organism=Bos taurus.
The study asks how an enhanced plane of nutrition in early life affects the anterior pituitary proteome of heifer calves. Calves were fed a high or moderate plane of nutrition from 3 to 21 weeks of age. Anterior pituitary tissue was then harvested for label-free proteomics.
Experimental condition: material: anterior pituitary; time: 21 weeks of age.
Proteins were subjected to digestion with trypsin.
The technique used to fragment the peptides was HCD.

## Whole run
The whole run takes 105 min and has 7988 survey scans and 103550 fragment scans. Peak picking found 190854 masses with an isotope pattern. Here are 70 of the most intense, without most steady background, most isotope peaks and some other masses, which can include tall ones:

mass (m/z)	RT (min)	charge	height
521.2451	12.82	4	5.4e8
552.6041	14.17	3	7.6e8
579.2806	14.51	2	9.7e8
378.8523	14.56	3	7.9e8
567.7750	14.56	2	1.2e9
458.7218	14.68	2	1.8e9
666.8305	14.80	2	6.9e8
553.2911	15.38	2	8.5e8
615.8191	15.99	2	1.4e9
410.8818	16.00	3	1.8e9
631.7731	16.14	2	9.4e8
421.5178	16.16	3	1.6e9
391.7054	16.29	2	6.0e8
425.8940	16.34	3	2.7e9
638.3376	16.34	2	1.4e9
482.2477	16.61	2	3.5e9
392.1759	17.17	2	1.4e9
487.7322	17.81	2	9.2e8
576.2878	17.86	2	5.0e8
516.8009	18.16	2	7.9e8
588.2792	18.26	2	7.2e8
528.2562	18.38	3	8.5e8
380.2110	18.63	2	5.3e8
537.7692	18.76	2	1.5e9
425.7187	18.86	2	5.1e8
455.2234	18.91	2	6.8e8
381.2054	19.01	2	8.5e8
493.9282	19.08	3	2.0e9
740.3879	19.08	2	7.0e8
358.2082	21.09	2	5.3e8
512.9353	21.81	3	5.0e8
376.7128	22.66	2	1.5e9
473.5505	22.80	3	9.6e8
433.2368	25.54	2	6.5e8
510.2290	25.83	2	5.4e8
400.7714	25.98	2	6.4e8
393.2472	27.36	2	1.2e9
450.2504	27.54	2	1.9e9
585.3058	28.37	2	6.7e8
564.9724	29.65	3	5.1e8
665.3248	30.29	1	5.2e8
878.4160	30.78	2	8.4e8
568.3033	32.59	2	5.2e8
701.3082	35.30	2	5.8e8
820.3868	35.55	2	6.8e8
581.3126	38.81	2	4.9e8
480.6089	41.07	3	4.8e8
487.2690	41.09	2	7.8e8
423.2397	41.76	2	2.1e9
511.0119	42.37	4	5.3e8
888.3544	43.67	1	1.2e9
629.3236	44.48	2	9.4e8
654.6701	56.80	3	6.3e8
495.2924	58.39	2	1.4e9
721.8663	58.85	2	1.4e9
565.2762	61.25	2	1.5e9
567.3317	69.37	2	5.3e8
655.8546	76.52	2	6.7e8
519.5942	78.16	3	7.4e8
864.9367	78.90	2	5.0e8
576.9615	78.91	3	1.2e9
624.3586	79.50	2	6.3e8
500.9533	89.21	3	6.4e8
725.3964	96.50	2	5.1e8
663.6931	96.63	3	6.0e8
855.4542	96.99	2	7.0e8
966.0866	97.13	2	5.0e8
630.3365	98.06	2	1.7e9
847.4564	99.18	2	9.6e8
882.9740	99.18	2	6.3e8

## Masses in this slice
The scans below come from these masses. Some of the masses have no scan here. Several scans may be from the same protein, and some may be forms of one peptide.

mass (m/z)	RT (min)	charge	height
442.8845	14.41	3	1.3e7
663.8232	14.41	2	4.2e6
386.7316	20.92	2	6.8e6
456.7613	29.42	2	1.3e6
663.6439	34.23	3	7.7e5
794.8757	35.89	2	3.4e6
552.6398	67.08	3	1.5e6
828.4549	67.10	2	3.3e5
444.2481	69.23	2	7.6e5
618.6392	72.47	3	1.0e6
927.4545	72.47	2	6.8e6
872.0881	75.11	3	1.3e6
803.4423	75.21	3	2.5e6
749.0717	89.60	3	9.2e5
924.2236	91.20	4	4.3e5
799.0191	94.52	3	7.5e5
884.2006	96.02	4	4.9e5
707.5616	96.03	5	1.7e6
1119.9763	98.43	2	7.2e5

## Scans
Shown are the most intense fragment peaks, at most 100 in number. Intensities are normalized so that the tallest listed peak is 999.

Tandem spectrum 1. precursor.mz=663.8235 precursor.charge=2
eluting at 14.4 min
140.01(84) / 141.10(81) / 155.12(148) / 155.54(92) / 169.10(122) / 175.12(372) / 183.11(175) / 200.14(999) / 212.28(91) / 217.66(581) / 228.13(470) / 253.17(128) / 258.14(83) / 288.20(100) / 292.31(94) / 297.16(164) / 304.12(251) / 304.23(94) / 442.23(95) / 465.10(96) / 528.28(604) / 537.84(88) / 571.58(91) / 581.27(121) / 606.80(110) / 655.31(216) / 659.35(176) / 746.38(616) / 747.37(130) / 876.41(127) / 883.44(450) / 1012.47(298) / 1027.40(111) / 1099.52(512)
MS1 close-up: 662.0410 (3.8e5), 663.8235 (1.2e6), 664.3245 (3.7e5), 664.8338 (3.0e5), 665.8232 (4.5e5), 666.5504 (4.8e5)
Suggested sequence: NLSEHSEQNLR (99%)
Source protein: TMX4 protein (TMX4, A6H732)
Matched peaks:
ion	m/z
y1	175.12
a2	200.14
b2	228.13
y2	288.20
b3-H2O	297.16
y7 2+	442.23
b5	581.27
y10 2+	606.80
precursor-NH3 2+	655.31
y5	659.35
y6	746.38
y7	883.44
y8	1012.47
y9	1099.52

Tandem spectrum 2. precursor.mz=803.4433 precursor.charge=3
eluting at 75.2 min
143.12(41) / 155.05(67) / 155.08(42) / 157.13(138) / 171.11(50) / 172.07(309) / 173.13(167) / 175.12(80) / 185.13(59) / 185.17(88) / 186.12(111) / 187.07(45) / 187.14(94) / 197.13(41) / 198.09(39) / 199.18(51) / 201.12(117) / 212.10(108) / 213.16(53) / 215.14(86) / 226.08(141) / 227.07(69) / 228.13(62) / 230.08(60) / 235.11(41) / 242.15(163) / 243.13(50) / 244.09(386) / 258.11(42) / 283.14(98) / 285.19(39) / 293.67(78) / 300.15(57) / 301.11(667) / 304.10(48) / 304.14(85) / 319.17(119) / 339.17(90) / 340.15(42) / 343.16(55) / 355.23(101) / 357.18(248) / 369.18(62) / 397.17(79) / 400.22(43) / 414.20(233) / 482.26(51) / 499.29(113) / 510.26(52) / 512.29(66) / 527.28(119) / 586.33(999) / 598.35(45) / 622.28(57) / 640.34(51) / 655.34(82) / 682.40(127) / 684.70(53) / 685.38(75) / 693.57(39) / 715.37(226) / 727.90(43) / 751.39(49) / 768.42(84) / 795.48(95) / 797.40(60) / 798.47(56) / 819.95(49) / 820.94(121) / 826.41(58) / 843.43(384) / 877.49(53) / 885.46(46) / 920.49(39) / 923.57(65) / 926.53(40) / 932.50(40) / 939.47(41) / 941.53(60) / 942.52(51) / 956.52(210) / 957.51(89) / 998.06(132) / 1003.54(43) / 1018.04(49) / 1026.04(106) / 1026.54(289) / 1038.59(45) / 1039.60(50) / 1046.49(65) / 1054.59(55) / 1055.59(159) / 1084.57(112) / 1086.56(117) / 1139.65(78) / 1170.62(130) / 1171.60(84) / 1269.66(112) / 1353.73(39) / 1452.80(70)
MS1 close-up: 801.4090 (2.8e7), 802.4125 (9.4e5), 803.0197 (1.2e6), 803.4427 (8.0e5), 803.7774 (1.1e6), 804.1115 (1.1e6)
Suggested sequence: NGEILQISVGKVDVIQEPGLSGR (99%)
Source protein: TMX4 protein (TMX4, A6H732)
Matched peaks:
ion	m/z
int GL-CO	143.12
b2-NH3	155.05
int PG	155.08
int GL	171.11
b2	172.07
int IS-CO	173.13
y1	175.12
int VI-CO	185.17
int GK	186.12
int GE	187.07
int IS	201.12
int VI	213.16
int EI-CO	215.14
int LQ	242.15
int EI	243.13
int QE	258.11
int VGK	285.19
y6 2+	293.67
int GEI	300.15
b3	301.11
y3	319.17
int ILQ	355.23
b4-NH3	397.17
int GKVD	400.22
b4	414.20
a5	499.29
b5-NH3	510.26
b5	527.28
y6	586.33
b6	655.34
y7	715.37
y14 2+	727.90
b7-NH3	751.39
b7	768.42
y16 2+	820.94
y8-NH3	826.41
y8	843.43
y17 2+	877.49
y18-H2O 2+	932.50
y18 2+	941.53
y9	956.52
y19 2+	998.06
y20 2+	1054.59
y10	1055.59
b11	1139.65
y11	1170.62
y12	1269.66
b13	1353.73
b14	1452.80
Probable co-eluting peptide: QDLPNAMNAAEITDKLGLHSLR (3+), giving b2 244.09, b3 357.18, y4 512.29, y6 682.40, y7 795.48

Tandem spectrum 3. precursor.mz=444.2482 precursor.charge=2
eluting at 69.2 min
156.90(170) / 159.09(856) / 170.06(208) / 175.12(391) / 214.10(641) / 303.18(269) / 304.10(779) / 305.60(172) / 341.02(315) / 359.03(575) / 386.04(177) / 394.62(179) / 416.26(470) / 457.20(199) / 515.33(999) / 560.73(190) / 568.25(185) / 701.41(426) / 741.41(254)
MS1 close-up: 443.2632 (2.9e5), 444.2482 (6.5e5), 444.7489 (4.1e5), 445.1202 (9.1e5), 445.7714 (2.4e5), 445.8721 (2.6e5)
Suggested sequence: WWVLGAR (99%)
Source protein: Translocase of inner mitochondrial membrane 29 (TIMM29, G3N3L6)
Matched peaks:
ion	m/z
imm. W	159.09
y1	175.12
y3	303.18
y4	416.26
y5	515.33
y6	701.41

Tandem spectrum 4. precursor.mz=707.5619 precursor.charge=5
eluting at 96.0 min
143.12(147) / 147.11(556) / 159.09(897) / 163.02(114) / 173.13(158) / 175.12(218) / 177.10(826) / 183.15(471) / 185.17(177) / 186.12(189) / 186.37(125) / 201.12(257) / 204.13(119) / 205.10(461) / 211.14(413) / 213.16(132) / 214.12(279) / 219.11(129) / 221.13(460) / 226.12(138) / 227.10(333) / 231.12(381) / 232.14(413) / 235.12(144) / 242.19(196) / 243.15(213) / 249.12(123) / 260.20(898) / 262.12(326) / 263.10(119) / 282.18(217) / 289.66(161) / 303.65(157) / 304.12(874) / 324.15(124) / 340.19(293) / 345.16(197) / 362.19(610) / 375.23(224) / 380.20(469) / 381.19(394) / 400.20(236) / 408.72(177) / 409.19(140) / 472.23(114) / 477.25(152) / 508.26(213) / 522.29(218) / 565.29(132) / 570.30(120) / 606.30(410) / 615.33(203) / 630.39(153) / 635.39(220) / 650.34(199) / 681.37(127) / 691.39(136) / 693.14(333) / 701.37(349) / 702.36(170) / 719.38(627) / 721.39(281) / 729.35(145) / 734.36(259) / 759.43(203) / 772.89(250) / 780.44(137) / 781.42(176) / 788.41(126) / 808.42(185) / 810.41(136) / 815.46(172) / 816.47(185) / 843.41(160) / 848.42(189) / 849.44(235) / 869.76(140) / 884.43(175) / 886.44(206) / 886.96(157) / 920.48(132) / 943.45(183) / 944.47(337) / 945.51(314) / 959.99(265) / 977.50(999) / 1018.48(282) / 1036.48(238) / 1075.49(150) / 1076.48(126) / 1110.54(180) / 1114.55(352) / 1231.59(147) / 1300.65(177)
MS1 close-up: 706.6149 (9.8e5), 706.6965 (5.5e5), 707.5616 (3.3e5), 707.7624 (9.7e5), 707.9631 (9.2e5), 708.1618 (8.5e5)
Suggested sequence: NKHPELPLAVYHVSGEFAMLWHGAQAGAFDLK (99%)
Source protein: Delta-aminolevulinic acid dehydratase (ALAD, Q58DK5)
Matched peaks:
ion	m/z
y1	147.11
imm. W	159.09
b2-NH3	226.12
y2-H2O	242.19
b2	243.15
y2	260.20
int PLA	282.18
b5 2+	303.65
int PEL	340.19
b3-H2O	362.19
y3	375.23
b3	380.20
int VYH	400.20
b7 2+	408.72
b4	477.25
y4	522.29
b5	606.30
y6	650.34
int PLAVYH	681.37
a6	691.39
b6-H2O	701.37
b6-NH3	702.36
b6	719.38
y7	721.39
y14 2+	772.89
y15 2+	808.42
y8	849.44
b16 2+	886.44
y9	920.48
b17 2+	959.99
y10	977.50
y19 2+	1018.48
y11	1114.55
y12	1300.65

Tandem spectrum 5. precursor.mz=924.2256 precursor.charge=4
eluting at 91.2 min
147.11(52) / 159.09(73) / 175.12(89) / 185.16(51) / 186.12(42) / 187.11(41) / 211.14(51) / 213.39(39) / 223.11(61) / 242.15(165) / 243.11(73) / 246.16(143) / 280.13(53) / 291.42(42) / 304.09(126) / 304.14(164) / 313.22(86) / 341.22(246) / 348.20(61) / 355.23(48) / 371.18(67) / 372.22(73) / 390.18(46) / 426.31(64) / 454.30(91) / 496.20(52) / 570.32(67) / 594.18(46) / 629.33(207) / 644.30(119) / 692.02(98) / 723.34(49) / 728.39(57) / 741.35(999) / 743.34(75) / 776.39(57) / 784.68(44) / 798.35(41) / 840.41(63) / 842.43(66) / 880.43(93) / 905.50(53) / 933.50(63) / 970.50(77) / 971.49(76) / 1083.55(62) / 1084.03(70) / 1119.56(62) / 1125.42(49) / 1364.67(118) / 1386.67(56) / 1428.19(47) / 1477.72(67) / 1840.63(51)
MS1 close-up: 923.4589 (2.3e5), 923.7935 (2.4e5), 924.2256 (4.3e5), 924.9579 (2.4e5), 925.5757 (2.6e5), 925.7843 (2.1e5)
Suggested sequence: AGLVIPQESLERPIHLAC[+57.0215]TASIFDAYVPPEGDAR via the M+1 peak (60%)
Source protein: Large ribosomal subunit protein mL45 (MRPL45, Q3T142), if the peptide is right
Matched peaks:
ion	m/z
y1	175.12
int IP	211.14
b3	242.15
y2	246.16
a4	313.22
b4	341.22
y7 2+	371.18
a5	426.31
b5	454.30
int PPEGD	496.20
y6	644.30
y7-H2O	723.34
y7	741.35
y8	840.41

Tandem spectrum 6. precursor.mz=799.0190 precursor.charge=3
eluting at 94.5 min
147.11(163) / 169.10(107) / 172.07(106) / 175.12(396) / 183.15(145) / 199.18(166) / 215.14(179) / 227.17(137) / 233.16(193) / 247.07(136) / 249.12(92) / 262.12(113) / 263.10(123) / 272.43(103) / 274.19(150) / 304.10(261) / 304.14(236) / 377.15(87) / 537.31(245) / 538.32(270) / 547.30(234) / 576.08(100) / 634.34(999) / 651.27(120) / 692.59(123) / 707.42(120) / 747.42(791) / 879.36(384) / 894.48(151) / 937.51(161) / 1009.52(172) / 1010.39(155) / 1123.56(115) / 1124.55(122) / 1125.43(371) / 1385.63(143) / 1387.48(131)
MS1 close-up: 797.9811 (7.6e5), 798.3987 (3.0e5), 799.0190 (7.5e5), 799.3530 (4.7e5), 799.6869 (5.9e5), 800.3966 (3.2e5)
Suggested sequence: RYSDEGGNMDFDNFISC[+57.0215]LVR (99%)
Source protein: Calpain small subunit 1 (CAPNS1, P13135)
Matched peaks:
ion	m/z
int GN	172.07
y1	175.12
int MD	247.07
int NF	262.12
int DF	263.10
y2	274.19
int FDN	377.15
y4	547.30
y5	634.34
b5	651.27
y6	747.42
b8	879.36
y7	894.48
b9	1010.39
y9	1123.56
b10	1125.43
y11	1385.63

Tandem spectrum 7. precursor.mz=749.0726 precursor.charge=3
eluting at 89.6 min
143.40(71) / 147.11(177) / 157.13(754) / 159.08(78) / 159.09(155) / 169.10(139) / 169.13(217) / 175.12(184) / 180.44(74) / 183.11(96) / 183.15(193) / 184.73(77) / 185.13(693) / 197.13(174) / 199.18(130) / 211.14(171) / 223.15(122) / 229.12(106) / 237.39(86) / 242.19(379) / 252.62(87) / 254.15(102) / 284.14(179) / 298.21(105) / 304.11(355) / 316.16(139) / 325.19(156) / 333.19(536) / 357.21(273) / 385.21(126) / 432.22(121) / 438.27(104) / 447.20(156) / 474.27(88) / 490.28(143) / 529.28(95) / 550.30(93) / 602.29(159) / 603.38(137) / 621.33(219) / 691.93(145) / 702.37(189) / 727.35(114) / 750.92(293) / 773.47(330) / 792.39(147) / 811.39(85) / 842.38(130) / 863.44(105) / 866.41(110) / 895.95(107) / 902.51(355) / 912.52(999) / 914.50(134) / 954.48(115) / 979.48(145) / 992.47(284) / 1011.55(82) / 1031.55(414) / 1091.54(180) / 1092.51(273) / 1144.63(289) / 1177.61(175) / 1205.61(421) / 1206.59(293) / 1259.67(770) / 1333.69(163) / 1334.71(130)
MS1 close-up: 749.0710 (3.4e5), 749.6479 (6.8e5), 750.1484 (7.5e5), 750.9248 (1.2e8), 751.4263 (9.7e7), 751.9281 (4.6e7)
Suggested sequence: YGVNRLEEMLKPLVEEGLR (70%)
Source protein: Delta-aminolevulinic acid dehydratase (ALAD, Q58DK5), if the peptide is right
Matched peaks:
ion	m/z
y1	175.12
y4	474.27
y6	702.37
y8	912.52
b9	1092.51
a10	1177.61
b10	1205.61
b11	1333.69
Probable co-eluting peptide: HIADLAGNAEVILPVPAFNVINGGSHAGNK (4+), giving y1 147.11, b5 550.30, b6 621.33, y8 727.35, b9 863.44, y10 954.48

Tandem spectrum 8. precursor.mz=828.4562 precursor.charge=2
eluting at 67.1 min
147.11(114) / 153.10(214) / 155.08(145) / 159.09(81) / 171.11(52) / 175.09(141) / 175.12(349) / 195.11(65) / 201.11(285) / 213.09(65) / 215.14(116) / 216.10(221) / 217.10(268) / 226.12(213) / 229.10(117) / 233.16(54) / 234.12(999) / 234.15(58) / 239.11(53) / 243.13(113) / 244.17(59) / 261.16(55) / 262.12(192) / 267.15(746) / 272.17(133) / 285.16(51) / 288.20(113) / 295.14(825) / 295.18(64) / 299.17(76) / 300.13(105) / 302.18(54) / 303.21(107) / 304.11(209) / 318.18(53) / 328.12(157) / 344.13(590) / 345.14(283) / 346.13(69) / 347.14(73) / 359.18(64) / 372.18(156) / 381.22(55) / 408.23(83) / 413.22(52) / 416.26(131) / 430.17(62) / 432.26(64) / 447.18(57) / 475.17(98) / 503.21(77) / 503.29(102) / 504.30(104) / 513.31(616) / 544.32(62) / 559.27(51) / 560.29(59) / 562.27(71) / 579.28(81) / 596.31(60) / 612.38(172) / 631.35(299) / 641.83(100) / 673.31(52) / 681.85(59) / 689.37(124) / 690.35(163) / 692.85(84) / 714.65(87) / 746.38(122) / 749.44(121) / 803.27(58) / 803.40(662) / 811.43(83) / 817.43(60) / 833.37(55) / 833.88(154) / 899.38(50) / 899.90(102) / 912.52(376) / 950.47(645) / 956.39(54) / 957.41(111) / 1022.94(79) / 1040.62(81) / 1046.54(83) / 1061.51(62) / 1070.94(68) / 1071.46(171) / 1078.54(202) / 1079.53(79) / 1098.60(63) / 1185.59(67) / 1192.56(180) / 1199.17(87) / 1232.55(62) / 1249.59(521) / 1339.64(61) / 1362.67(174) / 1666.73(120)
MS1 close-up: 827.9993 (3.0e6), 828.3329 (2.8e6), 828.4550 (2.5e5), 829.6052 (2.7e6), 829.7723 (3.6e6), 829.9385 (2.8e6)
Suggested sequence: LEEMLKPLVEEGLR (90%)
Source protein: Delta-aminolevulinic acid dehydratase (ALAD, Q58DK5)
Matched peaks:
ion	m/z
y1	175.12
a2	215.14
b2	243.13
y2	288.20
b3	372.18
y7 2+	408.23
b4	503.21
y8	912.52
y9	1040.62
Probable co-eluting peptide: FFLGNQFGDSQQLR (2+), giving b2 295.14, y3 416.26, y4 544.32, y5 631.35, y6 746.38, y7 803.40, y8 950.47, y9 1078.54, y11 1249.59

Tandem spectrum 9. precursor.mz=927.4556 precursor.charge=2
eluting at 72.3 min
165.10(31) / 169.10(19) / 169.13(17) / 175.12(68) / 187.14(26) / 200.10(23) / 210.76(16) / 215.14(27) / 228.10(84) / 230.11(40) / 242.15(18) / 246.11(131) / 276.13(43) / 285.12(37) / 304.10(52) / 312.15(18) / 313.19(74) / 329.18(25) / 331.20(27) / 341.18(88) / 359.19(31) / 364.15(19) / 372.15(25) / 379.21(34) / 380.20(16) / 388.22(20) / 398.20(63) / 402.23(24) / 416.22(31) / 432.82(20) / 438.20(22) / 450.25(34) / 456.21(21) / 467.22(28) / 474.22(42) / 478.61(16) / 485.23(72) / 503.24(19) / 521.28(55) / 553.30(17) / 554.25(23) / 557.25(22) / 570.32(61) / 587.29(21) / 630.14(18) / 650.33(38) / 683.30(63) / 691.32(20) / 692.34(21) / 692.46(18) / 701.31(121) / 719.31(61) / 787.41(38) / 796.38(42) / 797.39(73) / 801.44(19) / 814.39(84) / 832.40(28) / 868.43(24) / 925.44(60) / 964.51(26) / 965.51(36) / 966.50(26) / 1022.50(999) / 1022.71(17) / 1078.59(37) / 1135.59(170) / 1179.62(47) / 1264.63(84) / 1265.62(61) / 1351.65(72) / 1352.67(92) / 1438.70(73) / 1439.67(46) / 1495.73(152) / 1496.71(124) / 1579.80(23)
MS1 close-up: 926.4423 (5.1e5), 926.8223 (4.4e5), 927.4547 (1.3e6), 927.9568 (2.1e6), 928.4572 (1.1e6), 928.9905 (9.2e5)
Suggested sequence: SGTIGSSELPGAFEAAGFR (99%)
Source protein: Calpain small subunit 1 (CAPNS1, P13135)
Matched peaks:
ion	m/z
y1	175.12
int TI-CO	187.14
int AAG	200.10
int TI	215.14
b3-H2O	228.10
b3	246.11
int GAF	276.13
int GTIG	329.18
a4	331.20
b4-H2O	341.18
b4	359.19
y3	379.21
a5	388.22
b5-H2O	398.20
b5	416.22
y4	450.25
b6-H2O	485.23
b6	503.24
y5	521.28
y6	650.33
a8	691.32
b8-H2O	701.31
b8	719.31
y16-NH3 2+	796.38
y7	797.39
b9-H2O	814.39
b9	832.40
y8	868.43
y9	925.44
y10	1022.50
y11	1135.59
y12	1264.63
y13	1351.65
y14	1438.70
y15	1495.73

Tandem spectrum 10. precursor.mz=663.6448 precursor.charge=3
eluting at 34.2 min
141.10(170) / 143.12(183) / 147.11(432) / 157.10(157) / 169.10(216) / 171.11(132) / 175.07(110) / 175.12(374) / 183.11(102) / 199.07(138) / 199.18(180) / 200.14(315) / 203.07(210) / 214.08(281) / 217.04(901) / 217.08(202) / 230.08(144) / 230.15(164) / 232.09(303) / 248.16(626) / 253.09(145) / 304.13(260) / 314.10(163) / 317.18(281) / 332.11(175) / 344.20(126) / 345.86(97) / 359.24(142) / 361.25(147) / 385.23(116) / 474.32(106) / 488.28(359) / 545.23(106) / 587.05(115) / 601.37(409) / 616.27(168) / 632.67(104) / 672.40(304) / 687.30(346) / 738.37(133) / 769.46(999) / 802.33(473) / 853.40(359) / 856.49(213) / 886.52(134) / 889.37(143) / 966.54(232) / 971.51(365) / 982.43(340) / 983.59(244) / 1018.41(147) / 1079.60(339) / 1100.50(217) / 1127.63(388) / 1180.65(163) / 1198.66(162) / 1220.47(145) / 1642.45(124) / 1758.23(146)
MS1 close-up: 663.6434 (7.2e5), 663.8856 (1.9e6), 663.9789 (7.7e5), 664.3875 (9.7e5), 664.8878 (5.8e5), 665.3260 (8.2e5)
Suggested sequence: DERGSAADSEDSPAIEAIR (99%)
Source protein: Delta-aminolevulinic acid dehydratase (ALAD, Q58DK5)
Matched peaks:
ion	m/z
y1	175.12
a2	217.08
int DSE-H2O	314.10
int DSE	332.11
y3	359.24
y7 2+	385.23
y4	488.28
b5	545.23
y5	601.37
b6	616.27
y6	672.40
b7	687.30
y7	769.46
b8	802.33
y8	856.49
b9	889.37
y9	971.51
b10	1018.41
b12	1220.47

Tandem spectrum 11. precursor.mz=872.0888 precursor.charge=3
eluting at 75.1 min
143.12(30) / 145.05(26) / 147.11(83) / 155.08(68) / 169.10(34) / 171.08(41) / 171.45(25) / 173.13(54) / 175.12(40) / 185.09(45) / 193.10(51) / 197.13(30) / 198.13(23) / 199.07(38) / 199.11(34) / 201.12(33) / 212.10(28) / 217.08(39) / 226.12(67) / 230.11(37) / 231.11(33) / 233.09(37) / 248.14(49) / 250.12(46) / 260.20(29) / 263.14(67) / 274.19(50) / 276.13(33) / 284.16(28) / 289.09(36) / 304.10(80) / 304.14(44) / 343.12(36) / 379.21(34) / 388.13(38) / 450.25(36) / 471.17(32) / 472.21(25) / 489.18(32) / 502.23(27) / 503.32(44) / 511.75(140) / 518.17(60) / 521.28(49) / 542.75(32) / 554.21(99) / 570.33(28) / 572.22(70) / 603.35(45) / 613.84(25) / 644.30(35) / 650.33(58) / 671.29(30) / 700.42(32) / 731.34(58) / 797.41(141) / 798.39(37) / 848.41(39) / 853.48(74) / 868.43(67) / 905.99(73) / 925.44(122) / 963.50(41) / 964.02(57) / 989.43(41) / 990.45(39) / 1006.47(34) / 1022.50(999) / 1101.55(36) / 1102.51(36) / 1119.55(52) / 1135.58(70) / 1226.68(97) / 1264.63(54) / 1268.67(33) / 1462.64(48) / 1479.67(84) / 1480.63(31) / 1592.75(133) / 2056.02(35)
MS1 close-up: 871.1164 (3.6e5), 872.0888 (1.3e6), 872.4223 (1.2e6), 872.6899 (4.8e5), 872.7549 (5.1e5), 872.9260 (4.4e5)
Relative to scan 9, this peptide measures about 760.35 Da heavier. Recurring here: that scan's y4, y5, y6, y8, y9, y10, y11 and y12. Moved by the same mass: that scan's b3 to 1006.47 (b9 here), b4 to 1119.55 (b10 here), b8 to 1479.67 (b14 here), b9 to 1592.75 (b15 here).
Suggested sequence: QFDVDRSGTIGSSELPGAFEAAGFR (99%)
Source protein: Calpain small subunit 1 (CAPNS1, P13135)
Matched peaks:
ion	m/z
int PG	155.08
y1	175.12
int SE-H2O	199.07
int SE	217.08
int PGA	226.12
a2	248.14
b2	276.13
y3	379.21
y4	450.25
b4-H2O	472.21
int PGAFE	502.23
y10 2+	511.75
y5	521.28
y6	650.33
b14-H2O 2+	731.34
y7	797.41
y8	868.43
y9	925.44
b9-NH3	989.43
b9	1006.47
y10	1022.50
b10-H2O	1101.55
b10-NH3	1102.51
b10	1119.55
y11	1135.58
y12	1264.63
b14-NH3	1462.64
b14	1479.67
b15	1592.75

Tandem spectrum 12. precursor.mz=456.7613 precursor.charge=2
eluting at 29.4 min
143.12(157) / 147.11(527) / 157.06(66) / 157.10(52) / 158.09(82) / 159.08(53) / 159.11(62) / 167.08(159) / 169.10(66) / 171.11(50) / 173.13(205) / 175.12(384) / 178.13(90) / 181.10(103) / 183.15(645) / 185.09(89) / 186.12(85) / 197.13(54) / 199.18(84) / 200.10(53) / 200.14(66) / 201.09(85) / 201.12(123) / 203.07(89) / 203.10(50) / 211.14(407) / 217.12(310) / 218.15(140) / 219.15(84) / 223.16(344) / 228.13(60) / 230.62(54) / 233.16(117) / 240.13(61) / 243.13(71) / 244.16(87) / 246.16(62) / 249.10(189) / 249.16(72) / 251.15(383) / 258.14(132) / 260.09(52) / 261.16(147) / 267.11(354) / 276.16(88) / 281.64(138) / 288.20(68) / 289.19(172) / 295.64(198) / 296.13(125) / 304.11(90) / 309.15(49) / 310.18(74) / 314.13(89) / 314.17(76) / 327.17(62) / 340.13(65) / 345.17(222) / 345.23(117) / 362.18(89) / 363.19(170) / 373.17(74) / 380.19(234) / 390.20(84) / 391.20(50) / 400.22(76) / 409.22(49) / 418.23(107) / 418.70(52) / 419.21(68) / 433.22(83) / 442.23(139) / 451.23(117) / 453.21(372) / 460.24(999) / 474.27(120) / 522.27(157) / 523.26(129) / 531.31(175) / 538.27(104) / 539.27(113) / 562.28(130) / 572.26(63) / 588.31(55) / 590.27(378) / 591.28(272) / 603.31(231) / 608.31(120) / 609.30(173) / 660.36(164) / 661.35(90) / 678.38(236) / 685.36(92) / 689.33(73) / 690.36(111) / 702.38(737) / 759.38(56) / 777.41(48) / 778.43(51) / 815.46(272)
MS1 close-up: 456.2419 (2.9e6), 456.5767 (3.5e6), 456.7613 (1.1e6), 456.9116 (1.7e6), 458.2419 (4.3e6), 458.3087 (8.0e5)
Suggested sequence: PLVEEGLR (99%)
Source protein: Delta-aminolevulinic acid dehydratase (ALAD, Q58DK5)
Matched peaks:
ion	m/z
y1-NH3	158.09
y1	175.12
a2	183.15
b2	211.14
y2	288.20
y3	345.23
y4	474.27
y5	603.31
y6-NH3	685.36
y6	702.38
y7	815.46

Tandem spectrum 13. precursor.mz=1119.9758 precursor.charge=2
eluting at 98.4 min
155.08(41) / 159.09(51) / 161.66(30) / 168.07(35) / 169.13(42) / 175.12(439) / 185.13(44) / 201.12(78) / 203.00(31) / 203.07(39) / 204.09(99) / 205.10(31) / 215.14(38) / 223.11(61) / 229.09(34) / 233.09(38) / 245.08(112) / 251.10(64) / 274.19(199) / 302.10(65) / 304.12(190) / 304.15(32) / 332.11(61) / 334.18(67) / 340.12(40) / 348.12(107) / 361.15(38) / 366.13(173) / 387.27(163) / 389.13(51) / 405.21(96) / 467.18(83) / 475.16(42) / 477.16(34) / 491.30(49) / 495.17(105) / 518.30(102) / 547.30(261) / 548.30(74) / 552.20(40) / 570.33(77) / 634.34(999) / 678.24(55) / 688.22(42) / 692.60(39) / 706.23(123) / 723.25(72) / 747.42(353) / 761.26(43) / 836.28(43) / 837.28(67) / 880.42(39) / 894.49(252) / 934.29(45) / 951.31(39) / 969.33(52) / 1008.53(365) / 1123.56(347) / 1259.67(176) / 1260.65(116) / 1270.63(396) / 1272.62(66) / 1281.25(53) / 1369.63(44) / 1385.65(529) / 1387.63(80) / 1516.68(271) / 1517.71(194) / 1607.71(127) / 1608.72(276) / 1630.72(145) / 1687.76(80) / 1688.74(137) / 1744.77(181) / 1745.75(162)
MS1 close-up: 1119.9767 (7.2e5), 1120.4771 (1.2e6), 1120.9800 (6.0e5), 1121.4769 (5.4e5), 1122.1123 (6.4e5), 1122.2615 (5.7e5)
Against scan 6, this peptide measures about 156.10 Da lighter. The peaks in common include that scan's y1, y2, y4, y5, y6, y7, y9 and y11. Shifted by that mass: that scan's b5 to 495.17 (b4 here), b8 to 723.25 (b7 here), b10 to 969.33 (b9 here).
Suggested sequence: YSDEGGNMDFDNFISC[+57.0215]LVR (99%)
Source protein: Calpain small subunit 1 (CAPNS1, P13135)
Matched peaks:
ion	m/z
y1	175.12
int IS	201.12
int SD	203.07
a2	223.11
int GGN	229.09
b2-H2O	233.09
int DE	245.08
b2	251.10
y2	274.19
int DEG	302.10
b3-H2O	348.12
int ISC[+57.0215]	361.15
b3	366.13
y3	387.27
int SDEG	389.13
a4	467.18
b4-H2O	477.16
b4	495.17
y4	547.30
b5	552.20
y5	634.34
b7-NH3	706.23
b7	723.25
y6	747.42
b8-H2O	836.28
b8-NH3	837.28
y7	894.49
b9-H2O	951.31
b9	969.33
y8	1008.53
y9	1123.56
y10	1270.63
y11	1385.65
y12	1516.68
y13	1630.72
y14	1687.76
y15	1744.77

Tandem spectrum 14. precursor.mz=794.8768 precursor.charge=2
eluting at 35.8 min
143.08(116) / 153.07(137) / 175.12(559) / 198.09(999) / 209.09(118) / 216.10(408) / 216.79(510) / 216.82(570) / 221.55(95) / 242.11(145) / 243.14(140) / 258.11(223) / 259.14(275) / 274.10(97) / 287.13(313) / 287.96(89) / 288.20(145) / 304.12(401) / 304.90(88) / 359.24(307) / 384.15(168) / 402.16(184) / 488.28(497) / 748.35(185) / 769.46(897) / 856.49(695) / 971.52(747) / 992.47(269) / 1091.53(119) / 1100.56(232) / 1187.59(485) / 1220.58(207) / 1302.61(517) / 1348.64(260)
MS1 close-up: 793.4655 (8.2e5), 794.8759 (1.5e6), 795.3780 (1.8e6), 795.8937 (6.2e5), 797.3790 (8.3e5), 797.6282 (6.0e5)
Against scan 10, the neutral mass is about 400.17 Da lighter. Recurring here: scan 10's y1, y3, y4, y7, y8 and y9. Moved by the same mass: scan 10's b6 to 216.10 (b3 here), b7 to 287.13 (b4 here), b8 to 402.16 (b5 here).
Suggested sequence: GSAADSEDSPAIEAIR (99%)
Source protein: Delta-aminolevulinic acid dehydratase (ALAD, Q58DK5)
Matched peaks:
ion	m/z
int AA	143.08
y1	175.12
b3-H2O	198.09
b3	216.10
int AAD	258.11
a4	259.14
int ADS	274.10
b4	287.13
y2	288.20
y3	359.24
b5-H2O	384.15
b5	402.16
y4	488.28
y7	769.46
y8	856.49
y9	971.52
y10	1100.56
y11	1187.59
y12	1302.61

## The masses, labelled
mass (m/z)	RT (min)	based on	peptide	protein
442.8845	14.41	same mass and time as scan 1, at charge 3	NLSEHSEQNLR	TMX4
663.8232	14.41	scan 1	NLSEHSEQNLR	TMX4
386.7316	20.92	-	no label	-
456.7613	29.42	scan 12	PLVEEGLR	ALAD
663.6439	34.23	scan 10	DERGSAADSEDSPAIEAIR	ALAD
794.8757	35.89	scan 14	GSAADSEDSPAIEAIR	ALAD
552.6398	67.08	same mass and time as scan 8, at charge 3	LEEMLKPLVEEGLR	ALAD
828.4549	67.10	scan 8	LEEMLKPLVEEGLR	ALAD
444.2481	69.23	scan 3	WWVLGAR	TIMM29
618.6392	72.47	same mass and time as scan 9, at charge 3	SGTIGSSELPGAFEAAGFR	CAPNS1
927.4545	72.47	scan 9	SGTIGSSELPGAFEAAGFR	CAPNS1
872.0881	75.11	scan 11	QFDVDRSGTIGSSELPGAFEAAGFR	CAPNS1
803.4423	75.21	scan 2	NGEILQISVGKVDVIQEPGLSGR	TMX4
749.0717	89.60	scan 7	YGVNRLEEMLKPLVEEGLR (uncertain)	ALAD, if the peptide is right
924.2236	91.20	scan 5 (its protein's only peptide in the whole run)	AGLVIPQESLERPIHLAC[+57.0215]TASIFDAYVPPEGDAR via the M+1 peak (uncertain)	MRPL45, if the peptide is right (rests on one peptide)
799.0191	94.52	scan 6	RYSDEGGNMDFDNFISC[+57.0215]LVR	CAPNS1
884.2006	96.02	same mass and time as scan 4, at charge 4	NKHPELPLAVYHVSGEFAMLWHGAQAGAFDLK	ALAD
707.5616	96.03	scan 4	NKHPELPLAVYHVSGEFAMLWHGAQAGAFDLK	ALAD
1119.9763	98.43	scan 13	YSDEGGNMDFDNFISC[+57.0215]LVR	CAPNS1

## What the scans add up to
- Scans 1 and 2: 2 peptides of TMX4 protein (TMX4, A6H732). These scans cover residues 81-103 and 222-232 of its 348 residues.
- Scans 4, 8, 10, 12 and 14: 5 peptides of Delta-aminolevulinic acid dehydratase (ALAD, Q58DK5). These scans cover residues 61-74, 88-106 and 266-297 of its 329 residues. Scan 7 may belong here too.
- Scans 6, 9, 11 and 13: 4 peptides of Calpain small subunit 1 (CAPNS1, P13135). These scans cover residues 175-199 and 211-230 of its 263 residues.